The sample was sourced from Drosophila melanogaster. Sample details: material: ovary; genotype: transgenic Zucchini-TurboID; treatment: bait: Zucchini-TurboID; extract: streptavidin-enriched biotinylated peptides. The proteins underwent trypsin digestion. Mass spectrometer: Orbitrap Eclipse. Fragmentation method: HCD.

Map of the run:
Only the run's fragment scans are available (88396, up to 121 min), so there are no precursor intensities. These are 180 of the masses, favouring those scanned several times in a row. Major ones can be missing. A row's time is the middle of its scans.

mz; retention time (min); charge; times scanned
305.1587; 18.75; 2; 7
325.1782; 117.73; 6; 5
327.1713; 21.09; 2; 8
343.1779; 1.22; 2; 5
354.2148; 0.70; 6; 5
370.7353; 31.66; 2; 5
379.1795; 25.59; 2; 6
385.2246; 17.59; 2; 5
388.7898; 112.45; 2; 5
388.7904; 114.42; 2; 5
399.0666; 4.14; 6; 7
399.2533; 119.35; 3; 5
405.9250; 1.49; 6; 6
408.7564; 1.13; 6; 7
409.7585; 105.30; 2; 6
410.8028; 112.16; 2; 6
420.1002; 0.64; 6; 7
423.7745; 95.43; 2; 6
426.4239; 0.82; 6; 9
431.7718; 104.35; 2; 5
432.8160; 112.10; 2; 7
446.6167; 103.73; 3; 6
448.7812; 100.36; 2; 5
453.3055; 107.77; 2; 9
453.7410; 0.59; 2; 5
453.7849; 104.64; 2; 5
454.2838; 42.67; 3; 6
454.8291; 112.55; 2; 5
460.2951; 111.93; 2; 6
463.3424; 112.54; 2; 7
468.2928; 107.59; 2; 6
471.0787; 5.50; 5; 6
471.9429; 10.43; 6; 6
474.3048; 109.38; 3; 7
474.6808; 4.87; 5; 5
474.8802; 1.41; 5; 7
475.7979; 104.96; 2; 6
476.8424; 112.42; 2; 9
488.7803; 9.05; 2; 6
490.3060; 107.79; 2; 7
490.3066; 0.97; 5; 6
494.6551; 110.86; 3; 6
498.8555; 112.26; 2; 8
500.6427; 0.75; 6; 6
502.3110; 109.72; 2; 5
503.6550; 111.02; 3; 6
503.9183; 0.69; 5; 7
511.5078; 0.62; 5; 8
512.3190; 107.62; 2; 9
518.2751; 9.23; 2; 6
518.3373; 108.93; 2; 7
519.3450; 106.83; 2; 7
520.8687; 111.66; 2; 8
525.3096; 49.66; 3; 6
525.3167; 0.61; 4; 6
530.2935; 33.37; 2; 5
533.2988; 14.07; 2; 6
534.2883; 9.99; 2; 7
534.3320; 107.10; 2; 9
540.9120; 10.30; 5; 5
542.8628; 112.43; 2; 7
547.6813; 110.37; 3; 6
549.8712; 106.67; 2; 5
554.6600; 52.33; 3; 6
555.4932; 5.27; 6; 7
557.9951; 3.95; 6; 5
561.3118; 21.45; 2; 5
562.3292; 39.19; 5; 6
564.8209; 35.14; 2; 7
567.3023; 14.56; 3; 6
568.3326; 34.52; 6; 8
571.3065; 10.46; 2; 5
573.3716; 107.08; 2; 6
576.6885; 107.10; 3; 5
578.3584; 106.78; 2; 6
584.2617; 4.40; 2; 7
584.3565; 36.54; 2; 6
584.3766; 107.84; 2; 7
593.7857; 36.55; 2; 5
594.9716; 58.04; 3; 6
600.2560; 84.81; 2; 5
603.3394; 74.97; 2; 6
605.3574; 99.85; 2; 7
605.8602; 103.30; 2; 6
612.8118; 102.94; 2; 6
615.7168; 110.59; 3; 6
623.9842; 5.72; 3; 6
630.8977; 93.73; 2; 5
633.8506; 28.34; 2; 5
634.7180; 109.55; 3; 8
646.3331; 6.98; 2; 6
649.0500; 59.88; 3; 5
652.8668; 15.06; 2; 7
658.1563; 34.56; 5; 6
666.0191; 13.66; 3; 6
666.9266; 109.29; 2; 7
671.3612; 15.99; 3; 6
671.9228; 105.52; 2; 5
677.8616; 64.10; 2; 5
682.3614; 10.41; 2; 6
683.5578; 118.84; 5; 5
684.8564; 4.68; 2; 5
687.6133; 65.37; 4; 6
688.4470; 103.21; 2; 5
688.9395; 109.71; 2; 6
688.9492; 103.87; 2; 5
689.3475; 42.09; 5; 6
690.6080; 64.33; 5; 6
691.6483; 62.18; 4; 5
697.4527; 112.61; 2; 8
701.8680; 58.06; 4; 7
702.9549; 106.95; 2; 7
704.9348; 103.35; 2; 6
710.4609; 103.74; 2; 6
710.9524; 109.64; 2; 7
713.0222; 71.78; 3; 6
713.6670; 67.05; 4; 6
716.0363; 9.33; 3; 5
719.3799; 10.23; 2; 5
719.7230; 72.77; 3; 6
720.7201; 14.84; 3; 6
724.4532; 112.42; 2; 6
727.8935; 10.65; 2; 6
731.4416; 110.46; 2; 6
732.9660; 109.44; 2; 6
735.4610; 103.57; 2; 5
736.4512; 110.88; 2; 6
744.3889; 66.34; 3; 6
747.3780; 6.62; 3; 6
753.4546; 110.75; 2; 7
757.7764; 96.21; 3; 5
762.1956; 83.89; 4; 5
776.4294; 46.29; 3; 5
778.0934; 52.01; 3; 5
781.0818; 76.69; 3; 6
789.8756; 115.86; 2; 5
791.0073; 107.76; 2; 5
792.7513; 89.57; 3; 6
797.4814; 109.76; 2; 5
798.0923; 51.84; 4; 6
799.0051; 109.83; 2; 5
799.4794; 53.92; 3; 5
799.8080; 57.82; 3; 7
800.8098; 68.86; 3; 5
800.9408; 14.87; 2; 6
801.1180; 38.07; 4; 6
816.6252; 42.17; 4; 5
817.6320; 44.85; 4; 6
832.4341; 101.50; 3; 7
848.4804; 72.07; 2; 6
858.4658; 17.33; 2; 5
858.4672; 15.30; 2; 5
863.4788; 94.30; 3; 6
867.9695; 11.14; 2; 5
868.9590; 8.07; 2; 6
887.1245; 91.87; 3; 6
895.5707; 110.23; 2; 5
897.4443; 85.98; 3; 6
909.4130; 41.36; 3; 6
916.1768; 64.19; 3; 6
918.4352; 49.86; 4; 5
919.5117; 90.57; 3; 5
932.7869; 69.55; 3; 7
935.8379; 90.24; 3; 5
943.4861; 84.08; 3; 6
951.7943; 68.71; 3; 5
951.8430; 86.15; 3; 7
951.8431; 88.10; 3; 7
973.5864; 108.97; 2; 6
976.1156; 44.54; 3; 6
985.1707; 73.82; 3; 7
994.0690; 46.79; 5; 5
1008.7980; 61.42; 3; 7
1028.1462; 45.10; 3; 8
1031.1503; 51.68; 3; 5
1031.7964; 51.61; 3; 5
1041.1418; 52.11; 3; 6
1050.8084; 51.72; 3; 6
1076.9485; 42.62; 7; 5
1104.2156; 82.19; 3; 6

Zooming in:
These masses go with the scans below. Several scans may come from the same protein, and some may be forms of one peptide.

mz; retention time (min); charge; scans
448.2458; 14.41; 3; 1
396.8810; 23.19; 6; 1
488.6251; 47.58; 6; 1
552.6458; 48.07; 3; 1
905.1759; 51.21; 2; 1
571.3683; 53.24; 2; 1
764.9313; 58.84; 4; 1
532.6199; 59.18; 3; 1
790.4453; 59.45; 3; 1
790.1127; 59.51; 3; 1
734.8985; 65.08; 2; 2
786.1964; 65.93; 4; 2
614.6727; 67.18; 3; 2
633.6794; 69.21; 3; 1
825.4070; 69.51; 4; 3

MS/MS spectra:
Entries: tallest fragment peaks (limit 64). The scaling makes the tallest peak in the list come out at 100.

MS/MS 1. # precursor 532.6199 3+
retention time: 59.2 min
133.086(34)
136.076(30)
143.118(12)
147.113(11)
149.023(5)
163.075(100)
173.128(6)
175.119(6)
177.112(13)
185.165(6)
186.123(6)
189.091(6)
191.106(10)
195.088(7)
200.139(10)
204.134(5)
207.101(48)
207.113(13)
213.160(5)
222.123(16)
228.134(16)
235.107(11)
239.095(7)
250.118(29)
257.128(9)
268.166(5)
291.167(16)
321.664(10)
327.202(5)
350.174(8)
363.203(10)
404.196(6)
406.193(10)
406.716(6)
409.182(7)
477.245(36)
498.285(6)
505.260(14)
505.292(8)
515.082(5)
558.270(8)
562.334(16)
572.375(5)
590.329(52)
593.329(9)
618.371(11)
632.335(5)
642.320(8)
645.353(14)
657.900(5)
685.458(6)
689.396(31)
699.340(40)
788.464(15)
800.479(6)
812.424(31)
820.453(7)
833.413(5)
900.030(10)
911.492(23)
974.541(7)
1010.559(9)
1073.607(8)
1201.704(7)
Rank 1: MRPIFMGAVVEAFK, probable, 90%
Protein: Symplekin (Sym, Q8MSU4)
Assigned peaks: y1 = 147.113, b4 = 498.285, y5 = 593.329, b5 = 645.353, y8 = 820.453, b7 = 833.413

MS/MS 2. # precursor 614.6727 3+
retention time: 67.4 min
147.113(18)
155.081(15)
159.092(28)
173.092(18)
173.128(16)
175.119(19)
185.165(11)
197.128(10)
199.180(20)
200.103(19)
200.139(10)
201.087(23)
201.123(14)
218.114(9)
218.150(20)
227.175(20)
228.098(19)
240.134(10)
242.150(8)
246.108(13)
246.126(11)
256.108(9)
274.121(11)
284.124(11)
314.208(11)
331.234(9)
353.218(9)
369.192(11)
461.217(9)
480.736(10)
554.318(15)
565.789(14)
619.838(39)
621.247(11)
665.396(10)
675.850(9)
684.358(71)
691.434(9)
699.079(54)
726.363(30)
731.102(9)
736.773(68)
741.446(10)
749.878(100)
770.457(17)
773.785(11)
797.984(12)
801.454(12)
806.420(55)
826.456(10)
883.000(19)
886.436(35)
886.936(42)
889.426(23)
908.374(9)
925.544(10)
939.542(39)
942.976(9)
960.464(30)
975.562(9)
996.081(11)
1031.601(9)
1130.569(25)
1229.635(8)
Rank 1: WSLLLVGIAYGAAHQSR, probable, 90%
Protein: ATP synthase F(0) complex subunit e, mitochondrial (ATPsynE, O77134)
Assigned peaks: immonium W = 159.092, y1 = 175.119, a2 = 246.126, b2-H2O = 256.108, b2 = 274.121, b3-H2O = 369.192, y9^2 = 480.736, y11^2 = 565.789, y7 = 726.363, y8 = 889.426, y9 = 960.464, y11 = 1130.569, y12 = 1229.635

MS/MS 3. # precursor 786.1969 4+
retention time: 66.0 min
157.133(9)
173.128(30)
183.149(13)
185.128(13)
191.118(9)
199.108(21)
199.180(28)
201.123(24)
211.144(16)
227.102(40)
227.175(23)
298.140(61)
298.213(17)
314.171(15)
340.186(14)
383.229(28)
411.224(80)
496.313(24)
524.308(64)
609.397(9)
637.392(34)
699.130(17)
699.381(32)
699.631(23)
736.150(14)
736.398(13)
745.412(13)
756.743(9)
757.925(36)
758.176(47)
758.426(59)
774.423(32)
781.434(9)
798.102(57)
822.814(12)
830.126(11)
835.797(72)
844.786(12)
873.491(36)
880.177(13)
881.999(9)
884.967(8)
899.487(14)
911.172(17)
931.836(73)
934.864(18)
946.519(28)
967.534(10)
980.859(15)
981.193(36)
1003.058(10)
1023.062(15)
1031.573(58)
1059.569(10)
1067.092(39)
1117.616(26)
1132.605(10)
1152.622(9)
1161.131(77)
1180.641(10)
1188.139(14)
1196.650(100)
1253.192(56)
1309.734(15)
Rank 1: IPEALIIASTAGIETLNRTQTRYLLQQK, probable, 90%
Protein: Protein transport protein Sec31A (Sec31, A0A0B4LEZ1)
Assigned peaks: internal AL-CO = 157.133, a2 = 183.149, internal AL = 185.128, internal PE-CO = 199.108, internal LI-CO = 199.180, b2 = 211.144, internal PE = 227.102, internal LI = 227.175, internal PEA = 298.140, internal ALI = 298.213, internal EAL = 314.171, b3 = 340.186, a4 = 383.229, b4 = 411.224, a5 = 496.313, b5 = 524.308, a6 = 609.397, b6 = 637.392, y19^3 = 745.412, y27^4 = 757.925, y27^4 iso1 = 758.176, y27^4 iso2 = 758.426, y20^3 = 774.423, y21^3 = 798.102, y22^3 = 835.797, y23^3 = 873.491, y14^2 = 881.999, y25^3 = 934.864, y15^2 = 946.519, y16^2 = 1003.058, y17-NH3^2 = 1023.062, y17^2 = 1031.573, y18^2 = 1067.092, y19^2 = 1117.616, y20-NH3^2 = 1152.622, y20^2 = 1161.131, y21-NH3^2 = 1188.139, y21^2 = 1196.650, y22^2 = 1253.192, y23^2 = 1309.734

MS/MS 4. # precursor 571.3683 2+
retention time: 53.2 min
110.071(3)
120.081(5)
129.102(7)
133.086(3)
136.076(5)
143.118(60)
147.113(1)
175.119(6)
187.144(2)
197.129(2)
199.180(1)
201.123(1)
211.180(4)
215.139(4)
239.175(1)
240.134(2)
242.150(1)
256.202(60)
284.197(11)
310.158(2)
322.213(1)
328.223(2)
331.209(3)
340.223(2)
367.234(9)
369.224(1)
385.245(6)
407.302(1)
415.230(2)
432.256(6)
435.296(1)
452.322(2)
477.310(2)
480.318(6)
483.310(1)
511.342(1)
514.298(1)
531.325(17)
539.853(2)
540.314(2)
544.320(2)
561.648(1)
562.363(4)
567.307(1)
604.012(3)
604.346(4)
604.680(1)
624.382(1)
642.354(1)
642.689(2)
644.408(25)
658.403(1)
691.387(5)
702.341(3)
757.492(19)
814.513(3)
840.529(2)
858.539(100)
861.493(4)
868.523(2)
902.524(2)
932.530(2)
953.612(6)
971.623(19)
Rank 1: K[Acetyl]LTLANKLAK, probable, 85%
Protein: DNA-(apurinic or apyrimidinic site) lyase (CG9272, Q6NNV1)
Assigned peaks: y1-H2O = 129.102, a1 = 143.118, y1 = 147.113, internal LT-CO = 187.144, internal LT-H2O = 197.129, y2-NH3 = 201.123, internal LT = 215.139, a2 = 256.202, b2 = 284.197, internal LTL = 328.223, b3-H2O = 367.234, b3 = 385.245, y9-H2O^2 = 477.310, b4-H2O = 480.318, p-H2O^2 = 562.363, y6 = 644.408, y7 = 757.492, y8-H2O = 840.529, y8 = 858.539, y9-H2O = 953.612, y9 = 971.623
Another precursor seems to contribute: QIQAVIQAGIFQQLR, 3+, precursor 571.66. Ions: y1 = 175.119, b2 = 242.150, b5 = 540.314, y4 = 544.320, y5 = 691.387, y7 = 861.493, y8 = 932.530

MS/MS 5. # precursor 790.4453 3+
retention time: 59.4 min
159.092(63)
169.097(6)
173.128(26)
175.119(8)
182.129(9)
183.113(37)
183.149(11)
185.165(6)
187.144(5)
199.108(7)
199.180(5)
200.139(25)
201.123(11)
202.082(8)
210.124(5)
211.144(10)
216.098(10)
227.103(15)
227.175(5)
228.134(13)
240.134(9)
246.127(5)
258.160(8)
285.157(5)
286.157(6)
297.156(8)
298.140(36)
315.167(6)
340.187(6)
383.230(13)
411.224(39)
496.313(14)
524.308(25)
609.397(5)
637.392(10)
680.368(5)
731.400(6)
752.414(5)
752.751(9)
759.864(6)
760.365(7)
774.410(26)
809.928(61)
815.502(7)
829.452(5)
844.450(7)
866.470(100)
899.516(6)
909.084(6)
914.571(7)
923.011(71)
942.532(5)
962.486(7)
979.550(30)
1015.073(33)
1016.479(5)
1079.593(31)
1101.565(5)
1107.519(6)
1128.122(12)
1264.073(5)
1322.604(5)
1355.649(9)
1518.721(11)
Rank 1: IPEALIIASTAGIETLNRTQTR as its M+1 isotope, probable, 90%
Protein: Protein transport protein Sec31A (Sec31, A0A0B4LEZ1)
Assigned peaks: y1 = 175.119, a2 = 183.149, internal PE-CO = 199.108, internal LI-CO = 199.180, internal LN-CO = 200.139, b2 = 211.144, internal PE = 227.103, internal LI = 227.175, internal LN = 228.134, internal PEA = 298.140, b3 = 340.187, a4 = 383.230, b4 = 411.224, a5 = 496.313, b5 = 524.308, a6 = 609.397, b6 = 637.392, y12^2 = 680.368, y21^3 = 752.414, y21^3 iso1 = 752.751, y14^2 = 774.410, y15^2 = 809.928, y16^2 = 866.470, y17^2 = 923.011, y18^2 = 979.550, y19^2 = 1015.073, y20^2 = 1079.593, y9-NH3 = 1101.565, y21^2 = 1128.122

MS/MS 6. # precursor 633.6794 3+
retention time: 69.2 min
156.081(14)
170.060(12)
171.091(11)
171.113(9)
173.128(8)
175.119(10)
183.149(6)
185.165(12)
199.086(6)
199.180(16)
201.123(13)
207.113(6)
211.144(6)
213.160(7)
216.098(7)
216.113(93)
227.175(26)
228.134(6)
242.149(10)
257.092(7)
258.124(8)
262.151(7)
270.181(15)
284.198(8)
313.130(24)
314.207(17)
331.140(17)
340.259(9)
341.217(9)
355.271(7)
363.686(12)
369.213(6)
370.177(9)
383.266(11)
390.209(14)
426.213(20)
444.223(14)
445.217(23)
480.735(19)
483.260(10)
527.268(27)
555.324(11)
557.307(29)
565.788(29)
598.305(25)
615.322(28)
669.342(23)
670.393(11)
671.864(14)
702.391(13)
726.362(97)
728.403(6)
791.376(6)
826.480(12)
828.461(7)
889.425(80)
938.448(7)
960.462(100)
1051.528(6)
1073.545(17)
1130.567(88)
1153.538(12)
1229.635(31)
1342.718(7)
Against scan 2, the neutral mass is about 57.02 Da heavier. The peaks in common include that scan's y1, y7, y8, y9, y9^2, y11, y11^2 and y12. Moved by the same mass: that scan's b2 to 331.140.
Rank 1: [Carbamidomethyl]-WSLLLVGIAYGAAHQSR, probable, 90%
Protein: ATP synthase F(0) complex subunit e, mitochondrial (ATPsynE, O77134)
Assigned peaks: internal GI = 171.113, internal SL-CO = 173.128, y1 = 175.119, internal LV-CO = 185.165, internal LL-CO = 199.180, internal SL = 201.123, internal LV = 213.160, internal QS = 216.098, a1 = 216.113, internal LL = 227.175, internal GIA = 242.149, y2 = 262.151, internal LVG = 270.181, b2-H2O = 313.130, internal SLL = 314.207, b2 = 331.140, internal LLL = 340.259, internal VGIA = 341.217, y7^2 = 363.686, internal LLVG = 383.266, y3 = 390.209, b3-H2O = 426.213, b3 = 444.223, y8^2 = 445.217, y9^2 = 480.735, y4 = 527.268, b4 = 557.307, y11^2 = 565.788, y5 = 598.305, y12^2 = 615.322, y6 = 669.342, b5 = 670.393, y13^2 = 671.864, y7 = 726.362, y14^2 = 728.403, b7 = 826.480, y16^2 = 828.461, y8 = 889.425, y9 = 960.462, y10 = 1073.545, y11 = 1130.567, y12 = 1229.635, y13 = 1342.718

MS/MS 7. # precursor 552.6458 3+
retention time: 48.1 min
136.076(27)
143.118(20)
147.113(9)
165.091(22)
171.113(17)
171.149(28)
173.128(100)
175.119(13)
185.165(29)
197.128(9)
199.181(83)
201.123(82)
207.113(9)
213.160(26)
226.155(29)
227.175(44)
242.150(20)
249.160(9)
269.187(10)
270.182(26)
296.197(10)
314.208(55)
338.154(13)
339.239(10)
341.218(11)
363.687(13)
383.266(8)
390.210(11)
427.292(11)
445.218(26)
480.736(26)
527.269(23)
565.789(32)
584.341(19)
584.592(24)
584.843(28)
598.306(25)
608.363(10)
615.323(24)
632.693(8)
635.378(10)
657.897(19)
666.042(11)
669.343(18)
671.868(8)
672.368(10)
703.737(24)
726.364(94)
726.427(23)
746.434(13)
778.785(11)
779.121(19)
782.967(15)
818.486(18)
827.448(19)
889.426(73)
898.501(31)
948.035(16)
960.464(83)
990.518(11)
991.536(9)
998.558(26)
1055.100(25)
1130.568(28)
Relative to scan 2, this peptide measures about 186.08 Da lighter. Recurring here: that scan's y1, y7, y8, y9, y9^2, y11 and y11^2.
Rank 1: SLLLVGIAYGAAHQSR, confident, 99%
Protein: ATP synthase F(0) complex subunit e, mitochondrial (ATPsynE, O77134)
Assigned peaks: immonium Y = 136.076, internal GI-CO = 143.118, internal GI = 171.113, a2 = 173.128, y1 = 175.119, internal LV-CO = 185.165, internal LL-CO = 199.181, b2 = 201.123, internal LV = 213.160, internal LL = 227.175, internal GIA = 242.150, internal LVG = 270.182, b3-H2O = 296.197, b3 = 314.208, internal VGIA = 341.218, y7^2 = 363.687, internal LLVG = 383.266, y3 = 390.210, b4 = 427.292, y8^2 = 445.218, y9^2 = 480.736, y4 = 527.269, y11^2 = 565.789, y5 = 598.306, y12^2 = 615.323, y6 = 669.343, y13^2 = 671.868, y13^2 iso1 = 672.368, y7 = 726.364, y8 = 889.426, y9 = 960.464, y11 = 1130.568

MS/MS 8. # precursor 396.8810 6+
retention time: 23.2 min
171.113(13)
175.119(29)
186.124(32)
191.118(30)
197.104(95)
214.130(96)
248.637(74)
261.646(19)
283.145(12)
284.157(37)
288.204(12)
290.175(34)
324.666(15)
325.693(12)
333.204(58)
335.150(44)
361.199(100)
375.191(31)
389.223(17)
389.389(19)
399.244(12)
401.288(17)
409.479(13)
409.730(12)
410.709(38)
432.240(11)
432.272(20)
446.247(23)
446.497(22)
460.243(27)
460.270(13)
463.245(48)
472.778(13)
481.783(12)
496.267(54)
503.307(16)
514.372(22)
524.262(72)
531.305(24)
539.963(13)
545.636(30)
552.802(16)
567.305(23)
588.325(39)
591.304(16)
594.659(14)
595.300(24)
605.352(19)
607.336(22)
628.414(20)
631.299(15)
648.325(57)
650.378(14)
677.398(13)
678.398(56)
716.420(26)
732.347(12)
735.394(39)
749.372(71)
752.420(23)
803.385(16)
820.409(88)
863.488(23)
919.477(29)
Rank 1: GRRVRLEILDFNTGTNMDLR, possible, 40%
Protein: Cubilin homolog (Cubn, Q9W332), if the peptide is right
Assigned peaks: y1 = 175.119, b2-NH3 = 197.104, b2 = 214.130, y2 = 288.204, y5^2 = 324.666, y6^2 = 375.191, y5-NH3 = 631.299, y5 = 648.325, b11^2 = 678.398, y6-NH3 = 732.347, y6 = 749.372

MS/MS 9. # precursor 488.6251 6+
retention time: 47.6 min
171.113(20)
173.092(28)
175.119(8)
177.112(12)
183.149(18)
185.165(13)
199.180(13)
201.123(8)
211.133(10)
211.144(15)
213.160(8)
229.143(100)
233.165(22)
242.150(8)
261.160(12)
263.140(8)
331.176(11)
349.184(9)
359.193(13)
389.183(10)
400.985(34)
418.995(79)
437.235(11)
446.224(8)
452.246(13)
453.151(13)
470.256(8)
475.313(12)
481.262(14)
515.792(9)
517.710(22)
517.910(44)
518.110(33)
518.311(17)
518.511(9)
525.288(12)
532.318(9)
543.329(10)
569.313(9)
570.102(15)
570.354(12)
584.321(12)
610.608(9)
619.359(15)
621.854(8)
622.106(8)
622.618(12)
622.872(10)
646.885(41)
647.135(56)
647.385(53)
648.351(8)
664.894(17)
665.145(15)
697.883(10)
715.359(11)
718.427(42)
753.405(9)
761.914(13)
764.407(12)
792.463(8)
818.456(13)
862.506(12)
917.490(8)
Rank 1: not identified

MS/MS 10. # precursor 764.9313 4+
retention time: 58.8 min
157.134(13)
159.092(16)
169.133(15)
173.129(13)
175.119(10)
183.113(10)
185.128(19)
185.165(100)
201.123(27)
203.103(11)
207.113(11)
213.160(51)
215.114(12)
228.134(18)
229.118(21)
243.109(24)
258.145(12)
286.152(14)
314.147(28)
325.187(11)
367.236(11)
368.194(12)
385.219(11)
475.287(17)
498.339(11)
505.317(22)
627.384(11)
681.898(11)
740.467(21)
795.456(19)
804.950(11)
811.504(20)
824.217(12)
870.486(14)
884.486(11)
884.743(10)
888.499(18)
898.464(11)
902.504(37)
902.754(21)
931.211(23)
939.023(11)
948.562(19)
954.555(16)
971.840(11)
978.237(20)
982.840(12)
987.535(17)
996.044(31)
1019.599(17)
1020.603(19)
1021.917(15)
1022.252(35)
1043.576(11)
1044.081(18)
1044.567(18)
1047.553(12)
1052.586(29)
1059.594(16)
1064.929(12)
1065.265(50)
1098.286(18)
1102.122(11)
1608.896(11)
Rank 1: LALSLGGNQVLNTWNLVNGRVAYKTNLK, probable, 90%
Protein: Uncharacterized protein (CG12608, C5I7E2)
Assigned peaks: a2 = 157.134, immonium W = 159.092, b2 = 185.128, internal LGG = 228.134, internal SLG = 258.145, b4-H2O = 367.236, y4 = 475.287, y12^2 = 681.898, y14^2 = 795.456, y15^2 = 888.499, y16^2 = 939.023, y17-NH3^2 = 987.535, y17^2 = 996.044, y18-H2O^2 = 1043.576, y18-NH3^2 = 1044.081, y18^2 = 1052.586, y19^2 = 1102.122
Another precursor seems to contribute: LVAGGGAVEMAASQLLTRKQVKGPYTAVAHALEIIPR, 5+, precursor 764.03. Ions: y1 = 175.119, b2 = 213.160, y4 = 498.339, y5 = 627.384, y6 = 740.467, y7 = 811.504, y8 = 948.562, y9 = 1019.599

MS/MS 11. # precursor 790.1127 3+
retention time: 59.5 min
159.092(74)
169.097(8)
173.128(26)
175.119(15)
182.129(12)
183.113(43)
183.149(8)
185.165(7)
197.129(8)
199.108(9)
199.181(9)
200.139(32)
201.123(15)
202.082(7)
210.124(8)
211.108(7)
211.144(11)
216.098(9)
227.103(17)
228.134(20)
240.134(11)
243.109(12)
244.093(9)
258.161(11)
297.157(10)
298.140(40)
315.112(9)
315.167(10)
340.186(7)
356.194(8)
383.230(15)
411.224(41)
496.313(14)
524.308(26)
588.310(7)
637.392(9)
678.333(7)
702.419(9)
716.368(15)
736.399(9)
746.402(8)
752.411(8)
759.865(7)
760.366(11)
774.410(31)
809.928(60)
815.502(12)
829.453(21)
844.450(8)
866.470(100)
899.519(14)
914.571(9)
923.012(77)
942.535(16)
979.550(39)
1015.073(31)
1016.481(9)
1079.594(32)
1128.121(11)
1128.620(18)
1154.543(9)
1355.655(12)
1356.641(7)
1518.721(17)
Against scan 3, the neutral mass is about 773.44 Da lighter. The peaks in common include that scan's b2, b3, b4, b5 and b6. Shifted by that mass, divided by the ion's charge: scan 3's y20^2 to 774.410 (y14^2 here), y21^2 to 809.928 (y15^2 here), y22^2 to 866.470 (y16^2 here), y23^2 to 923.012 (y17^2 here).
Rank 1: IPEALIIASTAGIETLNRTQTR, probable, 90%
Protein: Protein transport protein Sec31A (Sec31, A0A0B4LEZ1)
Assigned peaks: y1 = 175.119, a2 = 183.149, internal PE-CO = 199.108, internal LN-CO = 200.139, b2 = 211.144, internal PE = 227.103, internal LN = 228.134, internal PEA = 298.140, b3 = 340.186, a4 = 383.230, b4 = 411.224, a5 = 496.313, b5 = 524.308, b6 = 637.392, y21^3 = 752.411, y14^2 = 774.410, y15^2 = 809.928, y16^2 = 866.470, y17^2 = 923.012, y18^2 = 979.550, y19^2 = 1015.073, y20^2 = 1079.594, y21^2 = 1128.121, y21^2 iso1 = 1128.620

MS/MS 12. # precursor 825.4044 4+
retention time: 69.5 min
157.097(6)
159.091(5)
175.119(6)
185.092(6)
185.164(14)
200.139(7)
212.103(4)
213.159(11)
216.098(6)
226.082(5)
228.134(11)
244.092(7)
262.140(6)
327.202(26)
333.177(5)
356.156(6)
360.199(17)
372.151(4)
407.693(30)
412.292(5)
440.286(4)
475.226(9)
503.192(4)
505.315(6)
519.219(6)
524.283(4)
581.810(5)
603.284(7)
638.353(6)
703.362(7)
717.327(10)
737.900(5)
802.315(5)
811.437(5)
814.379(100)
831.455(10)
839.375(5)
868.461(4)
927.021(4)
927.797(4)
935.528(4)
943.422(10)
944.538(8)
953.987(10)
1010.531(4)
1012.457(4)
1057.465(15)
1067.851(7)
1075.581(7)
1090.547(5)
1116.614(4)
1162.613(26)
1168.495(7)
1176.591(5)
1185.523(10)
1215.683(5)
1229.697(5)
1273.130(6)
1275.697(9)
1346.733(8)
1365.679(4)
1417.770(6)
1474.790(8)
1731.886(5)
Rank 1: GVATAGKGYLEDRRPSSNC[Carbamidomethyl]DPYAVC[Carbamidomethyl]NAIVR as its M+2 isotope, possible, 60%
Protein: Glutamine synthetase 1, mitochondrial (Gs1, P20477), if the peptide is right
Assigned peaks: b2 = 157.097, y1 = 175.119, a3 = 200.139, b3 = 228.134, b11^2 = 524.283, y10^2 = 581.810, b14^2 = 737.900, y7 = 831.455, y10 = 1162.613, b14 = 1474.790

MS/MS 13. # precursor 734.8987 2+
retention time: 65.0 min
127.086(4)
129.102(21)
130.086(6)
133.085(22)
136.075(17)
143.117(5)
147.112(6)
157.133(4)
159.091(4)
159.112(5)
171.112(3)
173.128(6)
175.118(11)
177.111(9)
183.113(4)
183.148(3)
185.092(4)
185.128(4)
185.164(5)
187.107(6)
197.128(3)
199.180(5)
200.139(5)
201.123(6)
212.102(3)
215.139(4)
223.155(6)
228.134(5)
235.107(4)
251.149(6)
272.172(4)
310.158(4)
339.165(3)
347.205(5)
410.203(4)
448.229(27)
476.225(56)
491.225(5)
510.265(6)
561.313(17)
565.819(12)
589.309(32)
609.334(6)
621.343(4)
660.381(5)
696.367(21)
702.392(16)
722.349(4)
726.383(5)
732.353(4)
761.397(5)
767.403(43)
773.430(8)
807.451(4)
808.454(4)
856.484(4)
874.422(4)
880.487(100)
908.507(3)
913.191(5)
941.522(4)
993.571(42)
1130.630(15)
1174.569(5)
Rank 1: [Gln->pyro-Glu]-QVQHILASVFSTR, confident, 99%
Protein: Protein transport protein Sec31A (Sec31, A0A0B4LEZ1)
Assigned peaks: internal LA-CO = 157.133, internal SV-CO = 159.112, y1 = 175.118, a2 = 183.113, internal LA = 185.128, internal SV = 187.107, internal VQ-CO = 200.139, internal HI-CO = 223.155, internal VQ = 228.134, internal FS = 235.107, internal HI = 251.149, b3 = 339.165, a4 = 448.229, b4 = 476.225, y4 = 510.265, a5 = 561.313, y10^2 = 565.819, b5 = 589.309, y5 = 609.334, y6 = 696.367, b6 = 702.392, p-NH3^2 = 726.383, y7 = 767.403, b7 = 773.430, y8 = 880.487, b9-H2O = 941.522, y9 = 993.571, y10 = 1130.630

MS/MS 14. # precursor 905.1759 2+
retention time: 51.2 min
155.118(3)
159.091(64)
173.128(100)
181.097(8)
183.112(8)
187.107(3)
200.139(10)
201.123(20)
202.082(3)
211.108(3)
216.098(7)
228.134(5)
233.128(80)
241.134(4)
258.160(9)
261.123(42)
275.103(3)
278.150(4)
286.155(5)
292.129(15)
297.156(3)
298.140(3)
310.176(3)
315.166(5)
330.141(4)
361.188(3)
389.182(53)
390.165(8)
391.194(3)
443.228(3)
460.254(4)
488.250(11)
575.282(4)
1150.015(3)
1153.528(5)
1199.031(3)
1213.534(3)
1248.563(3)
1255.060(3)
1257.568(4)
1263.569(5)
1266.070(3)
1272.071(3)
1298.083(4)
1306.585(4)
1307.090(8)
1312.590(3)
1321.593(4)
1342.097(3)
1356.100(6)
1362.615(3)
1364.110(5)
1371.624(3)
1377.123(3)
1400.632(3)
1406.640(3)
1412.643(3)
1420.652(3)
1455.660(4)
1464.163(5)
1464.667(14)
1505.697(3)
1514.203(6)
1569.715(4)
Rank 1: no peptide assigned

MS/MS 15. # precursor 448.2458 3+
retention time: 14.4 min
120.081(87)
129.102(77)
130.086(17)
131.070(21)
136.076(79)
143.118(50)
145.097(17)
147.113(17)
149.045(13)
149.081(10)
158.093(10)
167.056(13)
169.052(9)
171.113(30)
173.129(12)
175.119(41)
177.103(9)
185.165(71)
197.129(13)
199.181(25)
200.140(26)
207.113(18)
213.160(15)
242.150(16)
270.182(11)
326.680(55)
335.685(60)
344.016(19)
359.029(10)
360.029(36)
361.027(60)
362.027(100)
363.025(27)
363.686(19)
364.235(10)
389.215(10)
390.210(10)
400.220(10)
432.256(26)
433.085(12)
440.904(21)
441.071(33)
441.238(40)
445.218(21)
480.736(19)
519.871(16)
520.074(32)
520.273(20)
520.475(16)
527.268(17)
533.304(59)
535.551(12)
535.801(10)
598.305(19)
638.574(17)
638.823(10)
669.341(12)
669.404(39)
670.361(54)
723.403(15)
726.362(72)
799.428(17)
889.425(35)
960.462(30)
Against scan 7, the neutral mass is about 313.20 Da lighter. The peaks in common include scan 7's y5, y6, y7, y7^2, y8, y8^2, y9 and y9^2.
Rank 1: LVGIAYGAAHQSR, confident, 99%
Protein: ATP synthase F(0) complex subunit e, mitochondrial (ATPsynE, O77134)
Assigned peaks: immonium Y = 136.076, y1-NH3 = 158.093, y1 = 175.119, a2 = 185.165, b2 = 213.160, internal GIA = 242.150, b3 = 270.182, y7^2 = 363.686, y3 = 390.210, y8^2 = 445.218, y9^2 = 480.736, y4 = 527.268, y5 = 598.305, y6 = 669.341, y7 = 726.362, y8 = 889.425, y9 = 960.462

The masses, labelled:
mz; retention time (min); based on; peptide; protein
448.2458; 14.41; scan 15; LVGIAYGAAHQSR; ATPsynE
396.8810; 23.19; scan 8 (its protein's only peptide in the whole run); GRRVRLEILDFNTGTNMDLR (only a guess); Cubn, if the peptide is right (rests on one peptide)
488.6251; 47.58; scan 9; unassigned; -
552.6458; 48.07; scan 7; SLLLVGIAYGAAHQSR; ATPsynE
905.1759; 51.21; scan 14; unassigned; -
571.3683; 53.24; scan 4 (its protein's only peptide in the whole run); K[Acetyl]LTLANKLAK; DNA-(apurinic or apyrimidinic site) lyase (Q6NNV1) (rests on one peptide)
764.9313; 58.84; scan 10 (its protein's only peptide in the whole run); LALSLGGNQVLNTWNLVNGRVAYKTNLK; Uncharacterized protein (C5I7E2) (rests on one peptide)
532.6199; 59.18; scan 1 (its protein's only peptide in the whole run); MRPIFMGAVVEAFK; Sym (rests on one peptide)
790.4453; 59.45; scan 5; IPEALIIASTAGIETLNRTQTR as its M+1 isotope; Sec31
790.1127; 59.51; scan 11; IPEALIIASTAGIETLNRTQTR; Sec31
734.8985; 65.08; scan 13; [Gln->pyro-Glu]-QVQHILASVFSTR; Sec31
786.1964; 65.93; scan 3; IPEALIIASTAGIETLNRTQTRYLLQQK; Sec31
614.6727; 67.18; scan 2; WSLLLVGIAYGAAHQSR; ATPsynE
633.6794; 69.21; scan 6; [Carbamidomethyl]-WSLLLVGIAYGAAHQSR; ATPsynE
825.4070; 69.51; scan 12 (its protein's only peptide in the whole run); GVATAGKGYLEDRRPSSNC[Carbamidomethyl]DPYAVC[Carbamidomethyl]NAIVR as its M+2 isotope (uncertain); Gs1, if the peptide is right (rests on one peptide)

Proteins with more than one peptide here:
- Scans 2, 6, 7 and 15: 3 peptides of ATP synthase F(0) complex subunit e, mitochondrial (ATPsynE, O77134). These scans cover residues 17-33 of its 81 residues.
- Scans 3, 5, 11 and 13: 3 peptides of Protein transport protein Sec31A (Sec31, A0A0B4LEZ1). These scans cover residues 173-185 and 587-614 of its 1260 residues.